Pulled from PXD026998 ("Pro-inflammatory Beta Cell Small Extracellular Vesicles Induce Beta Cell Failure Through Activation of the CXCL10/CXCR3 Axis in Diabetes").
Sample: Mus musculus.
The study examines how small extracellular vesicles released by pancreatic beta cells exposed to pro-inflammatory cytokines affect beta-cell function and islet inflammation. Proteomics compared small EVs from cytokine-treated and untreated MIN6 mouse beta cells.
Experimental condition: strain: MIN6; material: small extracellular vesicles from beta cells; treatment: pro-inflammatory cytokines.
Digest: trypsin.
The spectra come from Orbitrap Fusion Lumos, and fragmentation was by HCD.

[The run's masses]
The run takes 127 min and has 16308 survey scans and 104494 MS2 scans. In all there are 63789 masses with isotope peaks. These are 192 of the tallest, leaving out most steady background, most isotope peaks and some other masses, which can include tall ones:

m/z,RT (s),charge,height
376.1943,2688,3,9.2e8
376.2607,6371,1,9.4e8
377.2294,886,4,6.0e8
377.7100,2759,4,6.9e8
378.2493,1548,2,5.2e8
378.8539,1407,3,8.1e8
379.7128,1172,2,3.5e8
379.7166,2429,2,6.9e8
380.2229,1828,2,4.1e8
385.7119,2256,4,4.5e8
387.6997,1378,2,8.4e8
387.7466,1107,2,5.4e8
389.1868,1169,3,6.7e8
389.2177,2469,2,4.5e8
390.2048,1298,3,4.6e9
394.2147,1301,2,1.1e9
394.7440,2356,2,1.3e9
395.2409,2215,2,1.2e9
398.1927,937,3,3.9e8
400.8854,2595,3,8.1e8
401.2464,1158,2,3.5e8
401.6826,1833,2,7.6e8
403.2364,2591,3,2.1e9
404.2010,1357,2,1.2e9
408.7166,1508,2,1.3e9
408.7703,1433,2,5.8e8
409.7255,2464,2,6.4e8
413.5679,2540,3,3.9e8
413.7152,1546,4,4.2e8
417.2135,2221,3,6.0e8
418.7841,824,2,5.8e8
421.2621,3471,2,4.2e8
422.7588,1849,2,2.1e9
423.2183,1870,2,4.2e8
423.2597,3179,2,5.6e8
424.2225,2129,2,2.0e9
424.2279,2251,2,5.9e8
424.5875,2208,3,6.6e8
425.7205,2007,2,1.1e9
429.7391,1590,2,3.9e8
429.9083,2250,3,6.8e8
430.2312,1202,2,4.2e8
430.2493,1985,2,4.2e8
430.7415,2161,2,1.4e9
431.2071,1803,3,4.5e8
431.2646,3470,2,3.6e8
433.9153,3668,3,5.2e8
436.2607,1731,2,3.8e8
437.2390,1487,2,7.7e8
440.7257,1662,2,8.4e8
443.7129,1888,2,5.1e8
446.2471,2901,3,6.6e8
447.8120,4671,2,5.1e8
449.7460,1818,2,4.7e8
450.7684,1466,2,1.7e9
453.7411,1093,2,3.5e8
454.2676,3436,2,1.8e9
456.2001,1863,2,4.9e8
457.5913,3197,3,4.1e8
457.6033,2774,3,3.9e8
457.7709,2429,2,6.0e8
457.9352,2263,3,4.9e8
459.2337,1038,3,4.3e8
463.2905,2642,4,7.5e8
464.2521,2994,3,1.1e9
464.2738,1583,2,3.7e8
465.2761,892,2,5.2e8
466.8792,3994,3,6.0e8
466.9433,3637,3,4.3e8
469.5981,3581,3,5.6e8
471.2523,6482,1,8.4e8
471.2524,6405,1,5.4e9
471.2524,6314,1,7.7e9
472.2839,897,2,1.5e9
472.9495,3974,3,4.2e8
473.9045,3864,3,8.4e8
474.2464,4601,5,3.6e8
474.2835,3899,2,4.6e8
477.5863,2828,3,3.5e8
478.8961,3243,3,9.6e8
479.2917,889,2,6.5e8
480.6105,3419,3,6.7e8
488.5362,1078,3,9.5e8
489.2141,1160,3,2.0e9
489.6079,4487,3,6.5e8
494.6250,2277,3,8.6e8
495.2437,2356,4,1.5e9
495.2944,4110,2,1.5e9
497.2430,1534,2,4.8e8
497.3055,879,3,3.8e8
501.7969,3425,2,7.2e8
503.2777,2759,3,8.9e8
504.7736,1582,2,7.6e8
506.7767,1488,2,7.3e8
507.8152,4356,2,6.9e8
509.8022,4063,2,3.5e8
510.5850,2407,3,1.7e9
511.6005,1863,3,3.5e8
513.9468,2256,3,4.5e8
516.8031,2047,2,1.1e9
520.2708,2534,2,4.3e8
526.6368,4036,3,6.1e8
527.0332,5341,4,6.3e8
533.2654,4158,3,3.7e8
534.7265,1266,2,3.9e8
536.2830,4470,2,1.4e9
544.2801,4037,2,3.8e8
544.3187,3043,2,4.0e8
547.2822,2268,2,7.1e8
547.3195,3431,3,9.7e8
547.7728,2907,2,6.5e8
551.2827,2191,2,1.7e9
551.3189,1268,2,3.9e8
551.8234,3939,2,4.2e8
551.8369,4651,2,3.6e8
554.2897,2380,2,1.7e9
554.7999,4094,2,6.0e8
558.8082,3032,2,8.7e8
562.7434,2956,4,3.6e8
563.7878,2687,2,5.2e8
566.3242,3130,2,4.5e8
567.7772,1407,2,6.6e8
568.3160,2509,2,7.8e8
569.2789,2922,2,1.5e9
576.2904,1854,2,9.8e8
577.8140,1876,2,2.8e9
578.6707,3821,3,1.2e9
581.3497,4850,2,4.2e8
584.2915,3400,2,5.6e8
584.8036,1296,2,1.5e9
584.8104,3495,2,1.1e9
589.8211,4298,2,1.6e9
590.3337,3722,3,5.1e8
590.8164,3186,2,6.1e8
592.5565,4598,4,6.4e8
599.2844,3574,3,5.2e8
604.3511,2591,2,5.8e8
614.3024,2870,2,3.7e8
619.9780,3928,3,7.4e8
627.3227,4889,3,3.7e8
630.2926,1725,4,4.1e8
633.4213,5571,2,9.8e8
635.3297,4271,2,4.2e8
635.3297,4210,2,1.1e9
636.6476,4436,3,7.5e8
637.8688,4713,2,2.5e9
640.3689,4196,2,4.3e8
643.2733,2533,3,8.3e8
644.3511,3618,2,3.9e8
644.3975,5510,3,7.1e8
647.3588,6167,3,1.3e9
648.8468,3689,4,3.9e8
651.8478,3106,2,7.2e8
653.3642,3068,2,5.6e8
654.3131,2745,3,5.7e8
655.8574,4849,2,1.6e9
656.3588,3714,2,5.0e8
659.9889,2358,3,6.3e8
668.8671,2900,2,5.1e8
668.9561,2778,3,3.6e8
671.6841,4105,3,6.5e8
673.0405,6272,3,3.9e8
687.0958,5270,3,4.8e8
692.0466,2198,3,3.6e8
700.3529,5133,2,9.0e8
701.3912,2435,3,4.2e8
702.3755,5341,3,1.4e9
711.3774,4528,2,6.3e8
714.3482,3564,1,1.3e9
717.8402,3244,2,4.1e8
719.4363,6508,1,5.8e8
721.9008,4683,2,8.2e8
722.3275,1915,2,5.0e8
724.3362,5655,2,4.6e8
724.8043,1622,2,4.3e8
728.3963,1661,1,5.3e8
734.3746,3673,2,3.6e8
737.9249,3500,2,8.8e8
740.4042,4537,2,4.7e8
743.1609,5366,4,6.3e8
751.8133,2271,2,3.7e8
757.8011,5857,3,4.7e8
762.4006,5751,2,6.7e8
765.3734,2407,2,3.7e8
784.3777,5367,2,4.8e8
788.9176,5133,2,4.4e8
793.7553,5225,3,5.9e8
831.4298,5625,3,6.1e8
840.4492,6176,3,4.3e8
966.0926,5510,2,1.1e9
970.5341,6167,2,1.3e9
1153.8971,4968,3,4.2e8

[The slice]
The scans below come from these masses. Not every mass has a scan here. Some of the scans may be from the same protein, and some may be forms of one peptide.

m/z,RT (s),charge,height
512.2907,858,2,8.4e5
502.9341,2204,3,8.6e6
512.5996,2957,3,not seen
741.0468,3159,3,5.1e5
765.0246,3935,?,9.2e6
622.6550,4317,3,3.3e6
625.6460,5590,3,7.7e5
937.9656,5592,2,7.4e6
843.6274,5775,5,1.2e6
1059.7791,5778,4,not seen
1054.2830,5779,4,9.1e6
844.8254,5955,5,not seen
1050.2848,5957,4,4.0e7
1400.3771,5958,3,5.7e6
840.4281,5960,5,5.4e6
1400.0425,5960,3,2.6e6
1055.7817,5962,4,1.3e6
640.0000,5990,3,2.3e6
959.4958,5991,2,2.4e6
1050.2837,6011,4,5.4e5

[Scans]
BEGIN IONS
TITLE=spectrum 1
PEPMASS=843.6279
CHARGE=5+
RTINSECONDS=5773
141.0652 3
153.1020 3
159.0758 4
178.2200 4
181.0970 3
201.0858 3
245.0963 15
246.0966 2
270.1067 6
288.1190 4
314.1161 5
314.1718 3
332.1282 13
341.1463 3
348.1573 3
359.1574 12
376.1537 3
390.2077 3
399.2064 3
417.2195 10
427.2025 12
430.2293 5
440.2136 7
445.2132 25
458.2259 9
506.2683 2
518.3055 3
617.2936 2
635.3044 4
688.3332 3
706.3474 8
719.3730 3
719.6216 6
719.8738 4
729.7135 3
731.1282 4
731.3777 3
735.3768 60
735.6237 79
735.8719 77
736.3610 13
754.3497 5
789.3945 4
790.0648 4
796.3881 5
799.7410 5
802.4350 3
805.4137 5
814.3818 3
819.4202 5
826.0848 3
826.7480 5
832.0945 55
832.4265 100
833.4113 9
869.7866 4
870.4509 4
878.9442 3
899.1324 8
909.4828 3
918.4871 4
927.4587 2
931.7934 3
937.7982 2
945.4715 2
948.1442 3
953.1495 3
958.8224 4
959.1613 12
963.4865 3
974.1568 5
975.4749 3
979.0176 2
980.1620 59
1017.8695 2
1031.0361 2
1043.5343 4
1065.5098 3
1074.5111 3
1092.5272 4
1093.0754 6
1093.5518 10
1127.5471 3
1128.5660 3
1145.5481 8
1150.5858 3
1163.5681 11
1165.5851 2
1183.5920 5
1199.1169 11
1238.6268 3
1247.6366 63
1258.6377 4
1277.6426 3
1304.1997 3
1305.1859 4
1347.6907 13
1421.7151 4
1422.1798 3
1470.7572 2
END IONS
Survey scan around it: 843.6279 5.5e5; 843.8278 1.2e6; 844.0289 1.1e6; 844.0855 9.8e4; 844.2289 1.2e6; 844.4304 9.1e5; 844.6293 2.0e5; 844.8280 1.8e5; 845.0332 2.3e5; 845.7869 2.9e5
Fragment assignments: 141.0652 is b2-H2O, 159.0758 is b2, 270.1067 is b3-H2O, 288.1190 is b3, 314.1161 is internal PM[+15.9949]S-H2O, 314.1718 is internal LEA, 332.1282 is internal PM[+15.9949]S, 341.1463 is b4-H2O, 348.1573 is internal M[+15.9949]SL, 359.1574 is b4, 430.2293 is a5, 440.2136 is b5-H2O, 445.2132 is internal IPM[+15.9949]S, 458.2259 is b5, 518.3055 is y4, 796.3881 is y6, 799.7410 is y19^3, 832.0945 is y20^3, 832.4265 is y20^3 iso1, 869.7866 is y21^3, 909.4828 is y7, 945.4715 is b10-H2O, 963.4865 is b10, 979.0176 is y15^2, 980.1620 is y24^3, 1017.8695 is y25^3, 1043.5343 is y16^2, 1074.5111 is b11-H2O, 1092.5272 is b11, 1093.0754 is y17^2, 1145.5481 is b12-H2O, 1150.5858 is y18^2, 1163.5681 is b12, 1165.5851 is y9-NH3, 1199.1169 is y19^2, 1238.6268 is y20-H2O^2, 1247.6366 is y20^2, 1258.6377 is b13-H2O, 1347.6907 is y22^2
Potential peptides: {"GTEAVGSTFLEAIPM[+15.9949]SLPPDVEFNRPFLC[+57.0215]ILYDRNTK": "99%"}

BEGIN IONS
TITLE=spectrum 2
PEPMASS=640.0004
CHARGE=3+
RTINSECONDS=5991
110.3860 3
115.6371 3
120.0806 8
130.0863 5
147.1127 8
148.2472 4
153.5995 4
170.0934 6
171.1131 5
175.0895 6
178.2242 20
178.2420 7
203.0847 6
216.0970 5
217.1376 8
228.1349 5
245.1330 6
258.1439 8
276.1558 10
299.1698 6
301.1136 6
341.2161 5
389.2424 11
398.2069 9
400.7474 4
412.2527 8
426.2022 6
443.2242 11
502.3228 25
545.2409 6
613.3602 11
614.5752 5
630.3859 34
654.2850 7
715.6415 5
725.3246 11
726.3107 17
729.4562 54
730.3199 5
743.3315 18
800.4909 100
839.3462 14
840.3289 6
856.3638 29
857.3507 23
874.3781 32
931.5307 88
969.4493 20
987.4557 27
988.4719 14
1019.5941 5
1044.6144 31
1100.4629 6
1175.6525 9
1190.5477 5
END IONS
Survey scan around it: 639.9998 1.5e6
Fragment assignments: 130.0863 is y1-NH3, 147.1127 is y1, 171.1131 is internal AV, 175.0895 is internal AM-CO, 203.0847 is internal AM, 216.0970 is b3, 217.1376 is internal ML-CO, 228.1349 is internal NI, 245.1330 is internal ML, 258.1439 is y2-H2O, 276.1558 is y2, 299.1698 is internal AVQ, 301.1136 is internal NDA, 341.2161 is internal VQL, 389.2424 is y3, 400.7474 is y7^2, 412.2527 is internal AVQL, 426.2022 is b5-NH3, 443.2242 is b5, 502.3228 is y4, 613.3602 is y5-NH3, 630.3859 is y5, 654.2850 is b7-H2O, 725.3246 is b8-H2O, 726.3107 is b8-NH3, 729.4562 is y6, 743.3315 is b8, 800.4909 is y7, 856.3638 is b9-H2O, 857.3507 is b9-NH3, 874.3781 is b9, 931.5307 is y8, 969.4493 is b10-H2O, 987.4557 is b10, 1044.6144 is y9, 1175.6525 is y10
Potential peptides: {"GGTNINDAMLMAVQLLEK": "99%"}

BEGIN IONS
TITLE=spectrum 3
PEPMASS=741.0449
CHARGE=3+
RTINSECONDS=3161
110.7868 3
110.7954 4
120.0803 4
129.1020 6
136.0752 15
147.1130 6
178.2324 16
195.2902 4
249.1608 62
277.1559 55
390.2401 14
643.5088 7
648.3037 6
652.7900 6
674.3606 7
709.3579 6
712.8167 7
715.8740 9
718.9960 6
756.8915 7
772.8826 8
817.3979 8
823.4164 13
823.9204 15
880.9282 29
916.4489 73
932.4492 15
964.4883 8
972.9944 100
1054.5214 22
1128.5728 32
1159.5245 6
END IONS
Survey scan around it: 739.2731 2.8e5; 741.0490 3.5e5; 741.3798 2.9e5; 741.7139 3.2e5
Fragment assignments: 129.1020 is y1-H2O, 136.0752 is Imm-Y, 147.1130 is y1, 249.1608 is a2, 277.1559 is b2, 390.2401 is b3, 715.8740 is y14^2, 823.4164 is y16^2, 823.9204 is y16^2 iso1, 880.9282 is y17^2, 916.4489 is y18^2, 932.4492 is y9, 972.9944 is y19^2, 1054.5214 is y20^2, 1128.5728 is y11
Potential peptides: {"IYLADTNSSKPVGSDAPC[+57.0215]VVK": "99%"}

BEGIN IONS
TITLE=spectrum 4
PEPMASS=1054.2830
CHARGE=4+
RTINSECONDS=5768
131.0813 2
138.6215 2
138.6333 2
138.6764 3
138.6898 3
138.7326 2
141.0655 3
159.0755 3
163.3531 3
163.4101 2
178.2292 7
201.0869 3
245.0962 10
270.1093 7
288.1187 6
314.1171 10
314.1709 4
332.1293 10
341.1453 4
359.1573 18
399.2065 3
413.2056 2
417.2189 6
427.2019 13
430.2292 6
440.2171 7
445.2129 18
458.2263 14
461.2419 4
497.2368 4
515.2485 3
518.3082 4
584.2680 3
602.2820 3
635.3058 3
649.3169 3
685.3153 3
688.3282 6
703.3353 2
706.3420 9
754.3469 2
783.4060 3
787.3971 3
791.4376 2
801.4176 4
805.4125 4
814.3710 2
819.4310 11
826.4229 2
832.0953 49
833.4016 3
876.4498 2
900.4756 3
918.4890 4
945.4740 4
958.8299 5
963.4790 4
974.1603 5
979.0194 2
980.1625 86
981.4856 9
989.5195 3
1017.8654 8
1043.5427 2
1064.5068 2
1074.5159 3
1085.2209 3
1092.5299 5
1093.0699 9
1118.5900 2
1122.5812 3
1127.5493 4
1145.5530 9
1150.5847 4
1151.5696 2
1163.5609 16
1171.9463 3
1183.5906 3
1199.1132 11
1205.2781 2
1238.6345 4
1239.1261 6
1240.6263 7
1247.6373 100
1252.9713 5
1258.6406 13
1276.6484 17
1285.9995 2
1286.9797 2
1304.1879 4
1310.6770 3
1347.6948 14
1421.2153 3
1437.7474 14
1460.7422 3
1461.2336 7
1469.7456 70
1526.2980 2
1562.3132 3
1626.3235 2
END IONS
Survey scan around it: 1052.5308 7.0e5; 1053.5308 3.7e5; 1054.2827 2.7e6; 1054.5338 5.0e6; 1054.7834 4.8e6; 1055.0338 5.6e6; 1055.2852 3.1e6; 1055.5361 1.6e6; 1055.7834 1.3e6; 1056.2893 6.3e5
The same neutral mass as scan 1, in a different charge state and at about the same time. The peaks in common include scan 1's y17^2, y18^2, y19^2, y20^2, y20^3, y22^2, y24^3 and y25^3.
Fragment assignments: 131.0813 is a2, 141.0655 is b2-H2O, 159.0755 is b2, 201.0869 is internal EA, 245.0962 is internal PM[+15.9949], 270.1093 is b3-H2O, 288.1187 is b3, 314.1171 is internal PM[+15.9949]S-H2O, 314.1709 is internal LEA, 332.1293 is internal PM[+15.9949]S, 341.1453 is b4-H2O, 359.1573 is b4, 430.2292 is a5, 440.2171 is b5-H2O, 445.2129 is internal IPM[+15.9949]S, 458.2263 is b5, 461.2419 is internal FLEA, 497.2368 is b6-H2O, 515.2485 is b6, 518.3082 is y4, 584.2680 is b7-H2O, 602.2820 is b7, 685.3153 is b8-H2O, 703.3353 is b8, 832.0953 is y20^3, 945.4740 is b10-H2O, 963.4790 is b10, 979.0194 is y15^2, 980.1625 is y24^3, 1017.8654 is y25^3, 1043.5427 is y16^2, 1074.5159 is b11-H2O, 1092.5299 is b11, 1093.0699 is y17^2, 1145.5530 is b12-H2O, 1150.5847 is y18^2, 1163.5609 is b12, 1199.1132 is y19^2, 1238.6345 is y20-H2O^2, 1239.1261 is y20-NH3^2, 1247.6373 is y20^2, 1252.9713 is y32^3, 1258.6406 is b13-H2O, 1276.6484 is b13, 1285.9995 is y33^3, 1304.1879 is y21^2, 1347.6948 is y22^2, 1421.2153 is y23^2, 1437.7474 is y24-CH4SO^2, 1460.7422 is y24-H2O^2, 1461.2336 is y24-NH3^2, 1469.7456 is y24^2, 1526.2980 is y25^2, 1626.3235 is y27^2
Potential peptides: {"GTEAVGSTFLEAIPM[+15.9949]SLPPDVEFNRPFLC[+57.0215]ILYDRNTK": "99%"}

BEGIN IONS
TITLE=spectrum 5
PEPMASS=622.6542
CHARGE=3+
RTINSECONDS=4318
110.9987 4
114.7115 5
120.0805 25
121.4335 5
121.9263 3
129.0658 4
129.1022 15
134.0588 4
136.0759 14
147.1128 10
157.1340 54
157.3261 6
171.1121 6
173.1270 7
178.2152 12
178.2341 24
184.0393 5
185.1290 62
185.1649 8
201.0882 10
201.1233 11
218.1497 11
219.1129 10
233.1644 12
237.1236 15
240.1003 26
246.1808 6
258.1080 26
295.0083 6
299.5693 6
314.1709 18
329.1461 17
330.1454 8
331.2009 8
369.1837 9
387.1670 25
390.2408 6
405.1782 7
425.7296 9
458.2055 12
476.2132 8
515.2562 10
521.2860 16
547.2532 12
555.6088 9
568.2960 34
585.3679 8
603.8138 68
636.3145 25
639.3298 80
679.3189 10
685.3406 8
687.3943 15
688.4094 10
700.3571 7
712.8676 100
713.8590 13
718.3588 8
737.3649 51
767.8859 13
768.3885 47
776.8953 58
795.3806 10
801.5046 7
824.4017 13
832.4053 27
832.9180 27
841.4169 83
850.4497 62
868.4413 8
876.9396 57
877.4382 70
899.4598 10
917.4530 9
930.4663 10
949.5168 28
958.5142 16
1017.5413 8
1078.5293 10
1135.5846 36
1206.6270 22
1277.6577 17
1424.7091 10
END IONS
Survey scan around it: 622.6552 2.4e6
Fragment assignments: 120.0805 is Imm-F, 129.0658 is internal AG, 129.1022 is y1-H2O, 147.1128 is y1, 157.1340 is a2, 185.1290 is b2, 201.0882 is internal AE, 219.1129 is internal FA, 240.1003 is internal EQ-H2O, 258.1080 is internal EQ, 314.1709 is b3, 329.1461 is internal AEQ, 369.1837 is y6^2, 387.1670 is internal EQF-H2O, 390.2408 is y3, 405.1782 is internal EQF, 425.7296 is y7^2, 476.2132 is internal AEQF, 521.2860 is y4, 568.2960 is y10^2, 603.8138 is y11^2, 636.3145 is y5, 639.3298 is y12^2, 712.8676 is y13^2, 737.3649 is y6, 767.8859 is y14-H2O^2, 768.3885 is y14-NH3^2, 776.8953 is y14^2, 832.4053 is y15-H2O^2, 841.4169 is y15^2, 850.4497 is y7, 876.9396 is y16^2, 877.4382 is y16^2 iso1, 917.4530 is b9, 949.5168 is y8, 1135.5846 is y10, 1206.6270 is y11, 1277.6577 is y12, 1424.7091 is y13
Potential peptides: {"LAEQFAAGEVLTDMSRK": "99%"}

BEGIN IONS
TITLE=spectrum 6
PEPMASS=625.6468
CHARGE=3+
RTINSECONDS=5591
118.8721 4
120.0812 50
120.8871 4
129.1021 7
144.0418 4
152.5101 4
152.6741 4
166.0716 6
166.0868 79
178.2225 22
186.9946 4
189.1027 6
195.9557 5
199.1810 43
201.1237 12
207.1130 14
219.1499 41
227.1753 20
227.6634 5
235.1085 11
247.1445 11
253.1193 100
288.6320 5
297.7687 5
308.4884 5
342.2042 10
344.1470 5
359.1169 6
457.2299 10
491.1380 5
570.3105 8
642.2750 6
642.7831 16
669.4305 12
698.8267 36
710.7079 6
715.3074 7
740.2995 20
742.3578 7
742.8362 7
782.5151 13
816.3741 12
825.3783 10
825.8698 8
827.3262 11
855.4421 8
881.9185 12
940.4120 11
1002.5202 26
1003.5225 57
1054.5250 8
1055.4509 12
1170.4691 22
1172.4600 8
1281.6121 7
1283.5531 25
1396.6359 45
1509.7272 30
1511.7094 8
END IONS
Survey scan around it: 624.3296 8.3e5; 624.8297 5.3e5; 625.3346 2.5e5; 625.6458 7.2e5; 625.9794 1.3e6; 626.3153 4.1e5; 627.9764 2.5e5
Fragment assignments: 120.0812 is Imm-F, 166.0868 is y1, 199.1810 is a2, 201.1237 is internal LS, 227.1753 is b2, 235.1085 is y2-H2O, 253.1193 is y2, 342.2042 is b3, 344.1470 is internal LDD, 457.2299 is b4, 570.3105 is b5, 698.8267 is b12^2, 740.2995 is internal PHDQFD, 816.3741 is y14-NH3^2, 1281.6121 is b11, 1396.6359 is b12, 1509.7272 is b13
Potential peptides: {"ILDDLSPHDQFDLISF": "99%"}

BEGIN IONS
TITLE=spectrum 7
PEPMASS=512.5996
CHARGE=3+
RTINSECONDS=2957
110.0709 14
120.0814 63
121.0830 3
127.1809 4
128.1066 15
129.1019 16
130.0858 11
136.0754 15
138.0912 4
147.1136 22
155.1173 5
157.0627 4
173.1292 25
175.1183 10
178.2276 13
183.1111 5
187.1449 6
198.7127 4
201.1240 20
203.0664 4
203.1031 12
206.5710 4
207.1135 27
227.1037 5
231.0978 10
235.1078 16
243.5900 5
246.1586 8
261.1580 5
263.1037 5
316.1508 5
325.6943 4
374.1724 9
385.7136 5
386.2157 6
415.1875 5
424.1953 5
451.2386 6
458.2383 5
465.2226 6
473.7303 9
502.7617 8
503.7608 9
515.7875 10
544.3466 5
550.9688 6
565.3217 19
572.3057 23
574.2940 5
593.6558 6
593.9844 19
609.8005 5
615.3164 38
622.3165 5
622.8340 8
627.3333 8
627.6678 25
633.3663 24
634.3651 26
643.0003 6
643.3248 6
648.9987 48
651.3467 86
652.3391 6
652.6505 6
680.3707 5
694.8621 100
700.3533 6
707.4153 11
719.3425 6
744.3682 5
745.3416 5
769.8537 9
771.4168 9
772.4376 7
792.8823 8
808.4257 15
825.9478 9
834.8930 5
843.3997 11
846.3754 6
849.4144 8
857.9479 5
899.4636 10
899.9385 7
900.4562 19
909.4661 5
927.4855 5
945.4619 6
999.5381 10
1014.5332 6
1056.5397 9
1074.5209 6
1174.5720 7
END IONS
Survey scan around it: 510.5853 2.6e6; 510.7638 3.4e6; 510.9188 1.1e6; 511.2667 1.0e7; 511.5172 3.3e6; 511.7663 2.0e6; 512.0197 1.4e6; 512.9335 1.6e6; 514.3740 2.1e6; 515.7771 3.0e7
Fragment assignments: 120.0814 is Imm-F, 121.0830 is Imm-F iso1, 175.1183 is y1, 207.1135 is a2, 235.1078 is b2, 246.1586 is y2, 515.7875 is y9^2, 565.3217 is y10^2, 622.8340 is y11^2, 651.3467 is y12^2, 694.8621 is y13^2
Potential peptides: {"FSGDVVLTARDEAR": "99%"}

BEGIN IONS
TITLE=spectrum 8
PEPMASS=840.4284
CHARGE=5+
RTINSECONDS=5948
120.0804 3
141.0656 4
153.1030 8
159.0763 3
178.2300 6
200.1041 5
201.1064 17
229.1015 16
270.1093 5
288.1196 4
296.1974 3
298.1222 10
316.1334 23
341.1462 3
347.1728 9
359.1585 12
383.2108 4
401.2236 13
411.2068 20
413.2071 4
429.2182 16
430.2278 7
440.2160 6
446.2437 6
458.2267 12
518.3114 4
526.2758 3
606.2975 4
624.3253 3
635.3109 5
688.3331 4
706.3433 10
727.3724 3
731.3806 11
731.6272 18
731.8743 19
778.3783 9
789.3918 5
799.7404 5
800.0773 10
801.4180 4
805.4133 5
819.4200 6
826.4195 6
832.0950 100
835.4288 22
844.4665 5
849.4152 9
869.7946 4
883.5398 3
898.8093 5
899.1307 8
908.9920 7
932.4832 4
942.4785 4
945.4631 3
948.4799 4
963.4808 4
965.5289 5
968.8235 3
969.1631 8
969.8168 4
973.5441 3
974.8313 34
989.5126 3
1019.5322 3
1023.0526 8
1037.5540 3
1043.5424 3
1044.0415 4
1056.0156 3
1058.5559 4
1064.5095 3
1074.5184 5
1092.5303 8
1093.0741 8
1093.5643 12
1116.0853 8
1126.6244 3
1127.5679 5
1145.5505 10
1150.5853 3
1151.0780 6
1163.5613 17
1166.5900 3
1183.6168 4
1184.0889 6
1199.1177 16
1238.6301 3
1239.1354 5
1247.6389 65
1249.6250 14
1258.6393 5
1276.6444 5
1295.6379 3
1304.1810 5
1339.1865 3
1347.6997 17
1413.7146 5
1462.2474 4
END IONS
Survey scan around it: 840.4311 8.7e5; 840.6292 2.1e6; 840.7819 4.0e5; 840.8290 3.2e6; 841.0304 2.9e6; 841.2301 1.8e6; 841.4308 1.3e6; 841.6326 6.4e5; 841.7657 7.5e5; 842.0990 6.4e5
Compared with scan 4, the neutral mass is about 16.00 Da lighter. The peaks in common include that scan's y16^2, y17^2, y18^2, y19^2, y20^2, y20^3, y21^2 and y22^2. Moved by the same mass, divided by the ion's charge: that scan's y24^3 to 974.8313.
Fragment assignments: 120.0804 is Imm-F, 141.0656 is b2-H2O, 159.0763 is b2, 201.1064 is internal PM-CO, 229.1015 is internal PM, 270.1093 is b3-H2O, 288.1196 is b3, 298.1222 is internal PMS-H2O, 316.1334 is internal PMS, 341.1462 is b4-H2O, 359.1585 is b4, 429.2182 is internal IPMS, 440.2160 is b5-H2O, 446.2437 is y7-H2O^2, 458.2267 is b5, 518.3114 is y4, 526.2758 is internal PMSLP, 778.3783 is y6-H2O, 799.7404 is y19^3, 800.0773 is y19^3 iso1, 832.0950 is y20^3, 869.7946 is y21^3, 898.8093 is y22^3, 942.4785 is y23^3, 945.4631 is b10-H2O, 963.4808 is b10, 974.8313 is y24^3, 1043.5424 is y16^2, 1044.0415 is y16^2 iso1, 1074.5184 is b11-H2O, 1092.5303 is b11, 1093.0741 is y17^2, 1145.5505 is b12-H2O, 1150.5853 is y18^2, 1151.0780 is y18^2 iso1, 1163.5613 is b12, 1199.1177 is y19^2, 1238.6301 is y20-H2O^2, 1239.1354 is y20-NH3^2, 1247.6389 is y20^2, 1258.6393 is b13-H2O, 1276.6444 is b13, 1304.1810 is y21^2, 1339.1865 is y22-NH3^2, 1347.6997 is y22^2
Potential peptides: {"GTEAVGSTFLEAIPMSLPPDVEFNRPFLC[+57.0215]ILYDRNTK": "90%"}
Likely co-fragmented peptide: AQFVPLPVSVSVEFAVAATDC[+57.0215]IAK (3+), giving 200.1041 is b2, 347.1728 is b3, 606.2975 is y5, 849.4152 is y8, 1019.5322 is y10, 1166.5900 is y11, 1295.6379 is y12

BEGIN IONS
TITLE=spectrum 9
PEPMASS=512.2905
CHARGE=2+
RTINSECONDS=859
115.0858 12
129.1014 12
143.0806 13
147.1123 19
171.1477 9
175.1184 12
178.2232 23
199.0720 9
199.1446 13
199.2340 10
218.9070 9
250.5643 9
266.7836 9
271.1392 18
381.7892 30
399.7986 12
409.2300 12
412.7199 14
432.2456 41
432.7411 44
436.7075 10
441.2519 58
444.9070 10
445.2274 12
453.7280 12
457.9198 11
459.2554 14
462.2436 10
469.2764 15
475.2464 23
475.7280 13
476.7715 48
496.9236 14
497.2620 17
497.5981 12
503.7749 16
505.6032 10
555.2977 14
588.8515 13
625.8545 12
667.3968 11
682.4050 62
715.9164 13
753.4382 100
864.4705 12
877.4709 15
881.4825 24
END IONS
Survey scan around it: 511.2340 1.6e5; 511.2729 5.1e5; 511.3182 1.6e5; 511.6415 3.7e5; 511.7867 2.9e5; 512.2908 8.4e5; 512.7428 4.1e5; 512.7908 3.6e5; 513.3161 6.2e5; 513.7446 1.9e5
Fragment assignments: 115.0858 is a2, 129.1014 is y1-H2O, 143.0806 is b2, 147.1123 is y1, 271.1392 is b3, 432.7411 is y9-NH3^2, 441.2519 is y9^2, 469.2764 is y5, 476.7715 is y10^2, 503.7749 is prec-NH3^2, 555.2977 is b6, 682.4050 is y7, 753.4382 is y8, 864.4705 is y9-NH3, 877.4709 is b10, 881.4825 is y9
Potential peptides: {"AAQAGRPGPAK": "99%"}

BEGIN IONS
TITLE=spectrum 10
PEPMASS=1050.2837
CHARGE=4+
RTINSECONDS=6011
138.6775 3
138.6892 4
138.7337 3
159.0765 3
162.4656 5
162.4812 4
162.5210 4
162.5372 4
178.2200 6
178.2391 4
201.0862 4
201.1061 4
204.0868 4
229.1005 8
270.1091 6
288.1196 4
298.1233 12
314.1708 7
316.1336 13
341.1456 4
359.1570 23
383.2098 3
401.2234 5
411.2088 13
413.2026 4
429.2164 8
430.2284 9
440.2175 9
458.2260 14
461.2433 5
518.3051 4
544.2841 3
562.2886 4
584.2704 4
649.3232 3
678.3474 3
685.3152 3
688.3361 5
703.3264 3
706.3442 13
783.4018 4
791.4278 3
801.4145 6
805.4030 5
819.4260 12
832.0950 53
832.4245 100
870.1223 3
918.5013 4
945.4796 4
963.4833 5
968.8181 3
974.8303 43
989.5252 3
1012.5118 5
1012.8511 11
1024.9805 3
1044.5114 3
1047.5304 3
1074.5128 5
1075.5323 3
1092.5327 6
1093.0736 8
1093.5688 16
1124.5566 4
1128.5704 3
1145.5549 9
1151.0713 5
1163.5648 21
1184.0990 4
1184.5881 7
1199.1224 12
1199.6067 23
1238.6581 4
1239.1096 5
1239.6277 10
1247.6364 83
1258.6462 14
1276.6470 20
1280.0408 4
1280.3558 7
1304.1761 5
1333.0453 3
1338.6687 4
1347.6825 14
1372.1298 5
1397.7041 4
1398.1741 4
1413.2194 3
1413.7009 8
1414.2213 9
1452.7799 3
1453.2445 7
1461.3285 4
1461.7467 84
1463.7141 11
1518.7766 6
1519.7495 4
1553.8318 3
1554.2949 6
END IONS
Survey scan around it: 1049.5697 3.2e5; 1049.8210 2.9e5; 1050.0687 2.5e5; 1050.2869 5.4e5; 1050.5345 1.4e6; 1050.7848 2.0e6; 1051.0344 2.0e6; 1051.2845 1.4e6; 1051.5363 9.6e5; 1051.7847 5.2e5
The same neutral mass as scan 8, in a different charge state. Recurring here: scan 8's y4, y17^2, y19^2, y20^2, y20^3, y21^2, y22^2 and y24^3.
Fragment assignments: 159.0765 is b2, 201.0862 is internal EA, 201.1061 is internal PM-CO, 229.1005 is internal PM, 270.1091 is b3-H2O, 288.1196 is b3, 298.1233 is internal PMS-H2O, 314.1708 is internal LEA, 316.1336 is internal PMS, 341.1456 is b4-H2O, 359.1570 is b4, 429.2164 is internal IPMS, 430.2284 is a5, 440.2175 is b5-H2O, 458.2260 is b5, 461.2433 is internal FLEA, 518.3051 is y4, 584.2704 is b7-H2O, 685.3152 is b8-H2O, 703.3264 is b8, 832.0950 is y20^3, 832.4245 is y20^3 iso1, 945.4796 is b10-H2O, 963.4833 is b10, 974.8303 is y24^3, 1012.5118 is y25^3, 1012.8511 is y25^3 iso1, 1074.5128 is b11-H2O, 1092.5327 is b11, 1093.0736 is y17^2, 1093.5688 is y17^2 iso1, 1145.5549 is b12-H2O, 1163.5648 is b12, 1199.1224 is y19^2, 1199.6067 is y30^3, 1239.1096 is y20-NH3^2, 1247.6364 is y20^2, 1258.6462 is b13-H2O, 1276.6470 is b13, 1304.1761 is y21^2, 1338.6687 is y22-H2O^2, 1347.6825 is y22^2, 1413.2194 is y23^2, 1453.2445 is y24-NH3^2, 1461.7467 is y24^2
Potential peptides: {"GTEAVGSTFLEAIPMSLPPDVEFNRPFLC[+57.0215]ILYDRNTK": "90%"}

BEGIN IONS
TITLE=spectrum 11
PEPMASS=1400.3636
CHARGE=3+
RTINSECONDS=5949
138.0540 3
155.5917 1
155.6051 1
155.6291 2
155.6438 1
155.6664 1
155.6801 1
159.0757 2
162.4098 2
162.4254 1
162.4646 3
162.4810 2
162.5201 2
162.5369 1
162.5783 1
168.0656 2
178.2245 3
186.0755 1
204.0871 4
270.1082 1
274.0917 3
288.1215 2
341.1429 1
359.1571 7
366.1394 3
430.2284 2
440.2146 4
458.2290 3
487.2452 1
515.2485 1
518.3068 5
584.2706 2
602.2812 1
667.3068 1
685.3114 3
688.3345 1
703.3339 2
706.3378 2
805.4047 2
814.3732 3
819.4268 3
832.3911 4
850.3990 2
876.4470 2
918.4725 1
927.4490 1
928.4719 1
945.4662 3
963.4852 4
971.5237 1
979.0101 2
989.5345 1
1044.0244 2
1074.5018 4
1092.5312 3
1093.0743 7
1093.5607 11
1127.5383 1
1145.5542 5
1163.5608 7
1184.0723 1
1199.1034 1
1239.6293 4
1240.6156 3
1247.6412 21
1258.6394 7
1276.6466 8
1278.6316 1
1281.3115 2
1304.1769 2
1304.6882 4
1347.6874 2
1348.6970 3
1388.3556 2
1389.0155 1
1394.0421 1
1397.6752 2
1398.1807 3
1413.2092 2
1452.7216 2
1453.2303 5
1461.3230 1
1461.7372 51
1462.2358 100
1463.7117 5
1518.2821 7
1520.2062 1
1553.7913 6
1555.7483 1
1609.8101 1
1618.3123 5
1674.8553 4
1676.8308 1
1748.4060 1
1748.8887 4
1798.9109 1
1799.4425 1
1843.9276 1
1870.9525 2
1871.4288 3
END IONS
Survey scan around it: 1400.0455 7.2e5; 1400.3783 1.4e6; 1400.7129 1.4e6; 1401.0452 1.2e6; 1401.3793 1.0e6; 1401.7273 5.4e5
Fragment assignments: 159.0757 is b2, 270.1082 is b3-H2O, 288.1215 is b3, 341.1429 is b4-H2O, 359.1571 is b4, 430.2284 is a5, 440.2146 is b5-H2O, 458.2290 is b5, 515.2485 is b6, 518.3068 is y4, 584.2706 is b7-H2O, 602.2812 is b7, 685.3114 is b8-H2O, 703.3339 is b8, 832.3911 is b9-H2O, 850.3990 is b9, 945.4662 is b10-H2O, 963.4852 is b10, 979.0101 is y15^2, 1074.5018 is b11-H2O, 1092.5312 is b11, 1093.0743 is y17^2, 1145.5542 is b12-H2O, 1163.5608 is b12, 1199.1034 is y19^2, 1247.6412 is y20^2, 1258.6394 is b13-H2O, 1276.6466 is b13, 1278.6316 is y10-NH3, 1304.1769 is y21^2, 1304.6882 is y21^2 iso1, 1347.6874 is y22^2, 1394.0421 is prec-H2O^3, 1413.2092 is y23^2, 1452.7216 is y24-H2O^2, 1453.2303 is y24-NH3^2, 1461.7372 is y24^2, 1462.2358 is y24^2 iso1, 1518.2821 is y25^2, 1553.7913 is y26^2, 1609.8101 is y27-NH3^2, 1618.3123 is y27^2, 1674.8553 is y28^2, 1748.4060 is y29^2, 1798.9109 is y30^2, 1870.9525 is y32^2
Potential peptides: {"GTEAVGSTFLEAIPMSLPPDVEFNRPFLC[+57.0215]ILYDRNTK at M+1": "90%"}

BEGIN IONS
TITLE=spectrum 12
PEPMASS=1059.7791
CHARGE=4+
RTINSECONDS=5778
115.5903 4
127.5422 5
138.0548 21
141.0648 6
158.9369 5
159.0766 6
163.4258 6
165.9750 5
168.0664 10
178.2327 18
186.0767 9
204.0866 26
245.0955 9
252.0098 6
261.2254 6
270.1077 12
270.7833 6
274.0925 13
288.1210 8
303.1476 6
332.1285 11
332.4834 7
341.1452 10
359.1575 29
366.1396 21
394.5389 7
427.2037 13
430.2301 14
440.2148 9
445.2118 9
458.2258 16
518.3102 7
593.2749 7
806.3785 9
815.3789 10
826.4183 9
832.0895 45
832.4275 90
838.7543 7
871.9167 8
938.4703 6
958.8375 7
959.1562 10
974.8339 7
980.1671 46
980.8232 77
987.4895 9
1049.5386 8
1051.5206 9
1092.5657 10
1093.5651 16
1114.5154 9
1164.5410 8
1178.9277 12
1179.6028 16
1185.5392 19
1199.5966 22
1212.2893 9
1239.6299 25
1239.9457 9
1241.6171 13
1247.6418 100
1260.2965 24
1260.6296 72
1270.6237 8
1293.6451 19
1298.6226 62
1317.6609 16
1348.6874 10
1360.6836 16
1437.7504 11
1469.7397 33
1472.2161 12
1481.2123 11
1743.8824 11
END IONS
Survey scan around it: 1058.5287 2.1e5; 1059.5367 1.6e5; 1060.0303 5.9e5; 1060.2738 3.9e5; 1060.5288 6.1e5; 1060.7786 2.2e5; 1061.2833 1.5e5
Fragment assignments: 141.0648 is b2-H2O, 159.0766 is b2, 270.1077 is b3-H2O, 288.1210 is b3, 332.1285 is internal PM[+15.9949]S, 341.1452 is b4-H2O, 359.1575 is b4, 430.2301 is a5, 440.2148 is b5-H2O, 445.2118 is internal IPM[+15.9949]S, 458.2258 is b5, 518.3102 is y4, 832.0895 is y20^3, 832.4275 is y20^3 iso1, 980.1671 is y24^3, 1114.5154 is b11, 1185.5392 is b12, 1212.2893 is y30^3, 1247.6418 is y20^2, 1260.2965 is y32^3, 1260.6296 is y32^3 iso1, 1298.6226 is b13, 1469.7397 is y24^2
Potential peptides: {"GTEAVGSTFLEAIPM[+15.9949]SLPPDVEFNRPFLC[+57.0215]ILYDRNTK and a sodium ion in place of a proton (+21.982 Da), position not fixed by the fragments": "40%", "anything else": "60%"}

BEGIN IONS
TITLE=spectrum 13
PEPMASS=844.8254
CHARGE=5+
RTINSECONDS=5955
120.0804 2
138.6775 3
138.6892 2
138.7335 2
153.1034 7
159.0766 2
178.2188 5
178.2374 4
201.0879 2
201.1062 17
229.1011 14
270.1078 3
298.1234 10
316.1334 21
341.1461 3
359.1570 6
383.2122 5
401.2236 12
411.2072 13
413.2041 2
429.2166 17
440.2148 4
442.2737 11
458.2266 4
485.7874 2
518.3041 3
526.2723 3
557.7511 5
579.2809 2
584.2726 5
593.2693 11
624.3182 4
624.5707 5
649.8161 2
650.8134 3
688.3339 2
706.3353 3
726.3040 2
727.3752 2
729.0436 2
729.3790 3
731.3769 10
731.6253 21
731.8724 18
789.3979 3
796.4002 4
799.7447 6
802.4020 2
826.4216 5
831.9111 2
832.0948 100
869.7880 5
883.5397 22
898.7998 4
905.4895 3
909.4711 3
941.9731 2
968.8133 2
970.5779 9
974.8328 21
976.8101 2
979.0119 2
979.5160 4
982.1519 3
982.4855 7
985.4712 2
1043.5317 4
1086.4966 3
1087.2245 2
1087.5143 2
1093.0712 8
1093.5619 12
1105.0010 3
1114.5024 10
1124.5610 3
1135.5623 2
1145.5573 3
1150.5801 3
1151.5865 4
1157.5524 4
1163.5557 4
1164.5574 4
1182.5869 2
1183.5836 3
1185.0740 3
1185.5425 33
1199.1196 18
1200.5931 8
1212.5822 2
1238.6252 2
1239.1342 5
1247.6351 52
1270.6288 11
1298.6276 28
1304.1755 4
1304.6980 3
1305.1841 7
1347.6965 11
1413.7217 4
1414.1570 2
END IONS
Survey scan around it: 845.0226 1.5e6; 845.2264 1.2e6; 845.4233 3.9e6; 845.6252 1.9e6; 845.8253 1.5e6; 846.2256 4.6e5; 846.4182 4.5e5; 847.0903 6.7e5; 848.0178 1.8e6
Compared with scan 10, the neutral mass is about 21.98 Da heavier. Recurring here: scan 10's y4, y17^2, y19^2, y20^2, y20^3, y21^2, y22^2 and y24^3. Shifted by that mass: that scan's b11 to 1114.5024, b12 to 1185.5425, b13 to 1298.6276.
Fragment assignments: 120.0804 is Imm-F, 159.0766 is b2, 201.0879 is internal EA, 201.1062 is internal PM-CO, 229.1011 is internal PM, 270.1078 is b3-H2O, 298.1234 is internal PMS-H2O, 316.1334 is internal PMS, 341.1461 is b4-H2O, 359.1570 is b4, 429.2166 is internal IPMS, 440.2148 is b5-H2O, 458.2266 is b5, 518.3041 is y4, 526.2723 is internal PMSLP, 584.2726 is b7-H2O, 729.0436 is y17^3, 729.3790 is y17^3 iso1, 796.4002 is y6, 799.7447 is y19^3, 832.0948 is y20^3, 869.7880 is y21^3, 898.7998 is y22^3, 905.4895 is y14^2, 909.4711 is y7, 974.8328 is y24^3, 979.0119 is y15^2, 979.5160 is y15^2 iso1, 1043.5317 is y16^2, 1093.0712 is y17^2, 1114.5024 is b11, 1150.5801 is y18^2, 1157.5524 is a12, 1182.5869 is y9, 1185.5425 is b12, 1199.1196 is y19^2, 1238.6252 is y20-H2O^2, 1239.1342 is y20-NH3^2, 1247.6351 is y20^2, 1270.6288 is a13, 1298.6276 is b13, 1304.1755 is y21^2, 1347.6965 is y22^2
Potential peptides: {"GTEAVGSTFLEAIPMSLPPDVEFNRPFLC[+57.0215]ILYDRNTK + a sodium ion in place of a proton (+21.982 Da) (site open)": "90%"}

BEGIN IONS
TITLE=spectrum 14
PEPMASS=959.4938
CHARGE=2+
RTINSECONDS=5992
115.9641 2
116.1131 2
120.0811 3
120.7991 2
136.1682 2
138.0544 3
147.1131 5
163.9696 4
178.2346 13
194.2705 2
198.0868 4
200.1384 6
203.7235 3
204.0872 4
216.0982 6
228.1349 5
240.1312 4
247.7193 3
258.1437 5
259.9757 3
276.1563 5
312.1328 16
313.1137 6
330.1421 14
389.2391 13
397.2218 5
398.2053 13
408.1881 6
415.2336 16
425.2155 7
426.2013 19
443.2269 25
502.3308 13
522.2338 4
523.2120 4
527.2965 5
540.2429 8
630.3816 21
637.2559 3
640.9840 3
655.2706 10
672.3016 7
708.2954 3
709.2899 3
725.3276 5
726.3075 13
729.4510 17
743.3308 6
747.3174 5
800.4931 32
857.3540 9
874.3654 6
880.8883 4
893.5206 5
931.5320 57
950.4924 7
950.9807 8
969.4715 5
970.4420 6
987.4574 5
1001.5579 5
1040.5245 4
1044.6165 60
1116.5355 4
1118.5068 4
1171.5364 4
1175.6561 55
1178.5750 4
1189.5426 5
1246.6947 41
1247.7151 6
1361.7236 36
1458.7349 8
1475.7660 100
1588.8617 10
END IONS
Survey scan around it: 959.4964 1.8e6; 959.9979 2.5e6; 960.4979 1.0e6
The same neutral mass as scan 2, in a different charge state and at about the same time. Shared peaks include that scan's y3, y4, y5, y6, y7, y8, y9 and y10.
Fragment assignments: 147.1131 is y1, 198.0868 is b3-H2O, 200.1384 is internal NI-CO, 216.0982 is b3, 228.1349 is internal NI, 258.1437 is y2-H2O, 276.1563 is y2, 312.1328 is b4-H2O, 313.1137 is b4-NH3, 330.1421 is b4, 389.2391 is y3, 415.2336 is a5, 425.2155 is b5-H2O, 426.2013 is b5-NH3, 443.2269 is b5, 502.3308 is y4, 540.2429 is b6-NH3, 630.3816 is y5, 655.2706 is b7-NH3, 672.3016 is b7, 725.3276 is b8-H2O, 726.3075 is b8-NH3, 729.4510 is y6, 743.3308 is b8, 800.4931 is y7, 857.3540 is b9-NH3, 874.3654 is b9, 931.5320 is y8, 950.4924 is prec-H2O^2, 950.9807 is prec-NH3^2, 970.4420 is b10-NH3, 987.4574 is b10, 1044.6165 is y9, 1118.5068 is b11, 1171.5364 is b12-H2O, 1175.6561 is y10, 1189.5426 is b12, 1246.6947 is y11, 1361.7236 is y12, 1458.7349 is y13-NH3, 1475.7660 is y13, 1588.8617 is y14
Potential peptides: {"GGTNINDAMLMAVQLLEK": "99%"}

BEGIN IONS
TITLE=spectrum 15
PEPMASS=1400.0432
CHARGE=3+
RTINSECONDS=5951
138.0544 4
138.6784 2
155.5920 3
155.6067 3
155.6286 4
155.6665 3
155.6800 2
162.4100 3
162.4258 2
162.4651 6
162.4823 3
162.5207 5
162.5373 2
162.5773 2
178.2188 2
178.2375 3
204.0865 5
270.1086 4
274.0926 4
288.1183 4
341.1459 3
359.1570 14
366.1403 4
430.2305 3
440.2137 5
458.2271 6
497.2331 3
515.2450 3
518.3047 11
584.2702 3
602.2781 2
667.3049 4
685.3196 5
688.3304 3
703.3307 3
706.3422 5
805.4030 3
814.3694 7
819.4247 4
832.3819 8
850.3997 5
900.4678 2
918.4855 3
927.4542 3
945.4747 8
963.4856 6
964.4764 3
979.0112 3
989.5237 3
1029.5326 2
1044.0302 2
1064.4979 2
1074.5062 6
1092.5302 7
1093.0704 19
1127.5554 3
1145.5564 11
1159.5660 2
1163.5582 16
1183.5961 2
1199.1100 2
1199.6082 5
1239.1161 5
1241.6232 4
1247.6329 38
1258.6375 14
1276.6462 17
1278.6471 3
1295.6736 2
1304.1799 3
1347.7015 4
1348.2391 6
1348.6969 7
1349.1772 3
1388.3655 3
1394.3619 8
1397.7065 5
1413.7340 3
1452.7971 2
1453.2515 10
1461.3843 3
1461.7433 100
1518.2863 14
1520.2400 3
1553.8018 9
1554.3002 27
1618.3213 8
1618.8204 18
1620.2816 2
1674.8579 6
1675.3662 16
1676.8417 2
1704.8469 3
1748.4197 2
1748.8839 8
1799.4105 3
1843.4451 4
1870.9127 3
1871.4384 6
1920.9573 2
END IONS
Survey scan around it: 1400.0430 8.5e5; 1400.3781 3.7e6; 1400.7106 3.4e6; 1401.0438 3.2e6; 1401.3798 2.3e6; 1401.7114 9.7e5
Same neutral mass as scan 10, in a different charge state. Recurring here: scan 10's b13, y4, y17^2, y19^2, y20^2, y21^2, y22^2 and y24^2.
Fragment assignments: 270.1086 is b3-H2O, 288.1183 is b3, 341.1459 is b4-H2O, 359.1570 is b4, 430.2305 is a5, 440.2137 is b5-H2O, 458.2271 is b5, 497.2331 is b6-H2O, 515.2450 is b6, 518.3047 is y4, 584.2702 is b7-H2O, 602.2781 is b7, 685.3196 is b8-H2O, 703.3307 is b8, 832.3819 is b9-H2O, 850.3997 is b9, 945.4747 is b10-H2O, 963.4856 is b10, 979.0112 is y15^2, 1074.5062 is b11-H2O, 1092.5302 is b11, 1093.0704 is y17^2, 1145.5564 is b12-H2O, 1163.5582 is b12, 1199.1100 is y19^2, 1199.6082 is y19^2 iso1, 1239.1161 is y20-NH3^2, 1247.6329 is y20^2, 1258.6375 is b13-H2O, 1276.6462 is b13, 1278.6471 is y10-NH3, 1295.6736 is y10, 1304.1799 is y21^2, 1347.7015 is y22^2, 1394.3619 is prec-NH3^3, 1453.2515 is y24-NH3^2, 1461.7433 is y24^2, 1518.2863 is y25^2, 1553.8018 is y26^2, 1554.3002 is y26^2 iso1, 1618.3213 is y27^2, 1618.8204 is y27^2 iso1, 1674.8579 is y28^2, 1675.3662 is y28^2 iso1, 1704.8469 is b17, 1748.4197 is y29^2
Potential peptides: {"GTEAVGSTFLEAIPMSLPPDVEFNRPFLC[+57.0215]ILYDRNTK": "99%"}

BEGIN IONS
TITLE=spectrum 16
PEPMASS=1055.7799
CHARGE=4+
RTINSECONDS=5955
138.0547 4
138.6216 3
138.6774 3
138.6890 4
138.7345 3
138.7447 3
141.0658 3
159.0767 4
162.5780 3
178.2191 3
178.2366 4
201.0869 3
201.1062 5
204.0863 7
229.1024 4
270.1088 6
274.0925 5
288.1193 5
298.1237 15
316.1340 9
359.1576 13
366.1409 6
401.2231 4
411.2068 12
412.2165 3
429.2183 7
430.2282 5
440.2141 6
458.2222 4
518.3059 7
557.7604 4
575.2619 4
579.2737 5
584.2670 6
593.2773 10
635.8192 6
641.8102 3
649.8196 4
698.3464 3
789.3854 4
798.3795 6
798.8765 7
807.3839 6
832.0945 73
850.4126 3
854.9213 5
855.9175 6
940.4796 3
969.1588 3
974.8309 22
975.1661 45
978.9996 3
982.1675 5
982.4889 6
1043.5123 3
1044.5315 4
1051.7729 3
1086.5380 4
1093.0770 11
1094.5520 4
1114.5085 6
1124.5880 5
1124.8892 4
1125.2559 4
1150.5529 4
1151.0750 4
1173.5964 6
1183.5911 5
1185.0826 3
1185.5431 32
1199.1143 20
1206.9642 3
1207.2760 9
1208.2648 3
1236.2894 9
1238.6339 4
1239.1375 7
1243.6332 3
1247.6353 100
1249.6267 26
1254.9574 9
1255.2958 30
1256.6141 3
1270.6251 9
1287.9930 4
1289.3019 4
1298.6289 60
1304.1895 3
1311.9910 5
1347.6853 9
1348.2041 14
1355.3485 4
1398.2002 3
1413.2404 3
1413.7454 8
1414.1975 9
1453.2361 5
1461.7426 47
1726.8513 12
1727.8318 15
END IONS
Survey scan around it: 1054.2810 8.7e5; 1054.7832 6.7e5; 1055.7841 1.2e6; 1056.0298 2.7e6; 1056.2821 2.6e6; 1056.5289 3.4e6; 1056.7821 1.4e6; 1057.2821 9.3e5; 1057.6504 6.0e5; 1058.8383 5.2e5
Fragment assignments: 141.0658 is b2-H2O, 159.0767 is b2, 201.0869 is internal EA, 201.1062 is internal PM-CO, 229.1024 is internal PM, 270.1088 is b3-H2O, 288.1193 is b3, 298.1237 is internal PMS-H2O, 316.1340 is internal PMS, 359.1576 is b4, 429.2183 is internal IPMS, 430.2282 is a5, 440.2141 is b5-H2O, 458.2222 is b5, 518.3059 is y4, 584.2670 is b7-H2O, 832.0945 is y20^3, 974.8309 is y24^3, 975.1661 is y24^3 iso1, 978.9996 is y15^2, 1043.5123 is y16^2, 1086.5380 is y27^3, 1093.0770 is y17^2, 1114.5085 is b11, 1185.5431 is b12, 1199.1143 is y19^2, 1206.9642 is y30^3, 1238.6339 is y20-H2O^2, 1239.1375 is y20-NH3^2, 1247.6353 is y20^2, 1254.9574 is y32^3, 1255.2958 is y32^3 iso1, 1287.9930 is y33^3, 1298.6289 is b13, 1304.1895 is y21^2, 1347.6853 is y22^2, 1453.2361 is y24-NH3^2, 1461.7426 is y24^2, 1726.8513 is b17
Potential peptides: {"GTEAVGSTFLEAIPMSLPPDVEFNRPFLC[+57.0215]ILYDRNTK plus a sodium ion in place of a proton (+21.982 Da), site not determined": "40%", "anything else": "60%"}

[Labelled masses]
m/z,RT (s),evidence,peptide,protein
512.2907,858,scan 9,AAQAGRPGPAK,Vrk1
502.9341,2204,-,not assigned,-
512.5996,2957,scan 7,FSGDVVLTARDEAR,-
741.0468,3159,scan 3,IYLADTNSSKPVGSDAPC[+57.0215]VVK,Vrk1
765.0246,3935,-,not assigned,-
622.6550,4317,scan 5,LAEQFAAGEVLTDMSRK,Vrk1
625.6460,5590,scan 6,ILDDLSPHDQFDLISF,-
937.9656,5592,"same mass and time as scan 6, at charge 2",ILDDLSPHDQFDLISF,-
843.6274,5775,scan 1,GTEAVGSTFLEAIPM[+15.9949]SLPPDVEFNRPFLC[+57.0215]ILYDRNTK,-
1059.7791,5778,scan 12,"GTEAVGSTFLEAIPM[+15.9949]SLPPDVEFNRPFLC[+57.0215]ILYDRNTK, carrying a sodium ion in place of a proton (+21.982 Da) at an undetermined site (only a guess)",-
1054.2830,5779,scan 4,GTEAVGSTFLEAIPM[+15.9949]SLPPDVEFNRPFLC[+57.0215]ILYDRNTK,-
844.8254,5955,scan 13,GTEAVGSTFLEAIPMSLPPDVEFNRPFLC[+57.0215]ILYDRNTK + a sodium ion in place of a proton (+21.982 Da) (site open),-
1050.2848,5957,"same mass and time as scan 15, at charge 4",GTEAVGSTFLEAIPMSLPPDVEFNRPFLC[+57.0215]ILYDRNTK,-
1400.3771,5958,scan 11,GTEAVGSTFLEAIPMSLPPDVEFNRPFLC[+57.0215]ILYDRNTK at M+1,-
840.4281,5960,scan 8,GTEAVGSTFLEAIPMSLPPDVEFNRPFLC[+57.0215]ILYDRNTK,-
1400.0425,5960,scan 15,GTEAVGSTFLEAIPMSLPPDVEFNRPFLC[+57.0215]ILYDRNTK,-
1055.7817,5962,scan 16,"GTEAVGSTFLEAIPMSLPPDVEFNRPFLC[+57.0215]ILYDRNTK, carrying a sodium ion in place of a proton (+21.982 Da) at an undetermined site (only a guess)",-
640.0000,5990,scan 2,GGTNINDAMLMAVQLLEK,-
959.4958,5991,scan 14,GGTNINDAMLMAVQLLEK,-
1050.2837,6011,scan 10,GTEAVGSTFLEAIPMSLPPDVEFNRPFLC[+57.0215]ILYDRNTK,-

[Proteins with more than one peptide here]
- Scans 3, 5 and 9: 3 peptides of Serine/threonine-protein kinase VRK1 (Vrk1, Q80X41). These scans cover residues 6-16, 19-35 and 51-71 of its 440 residues.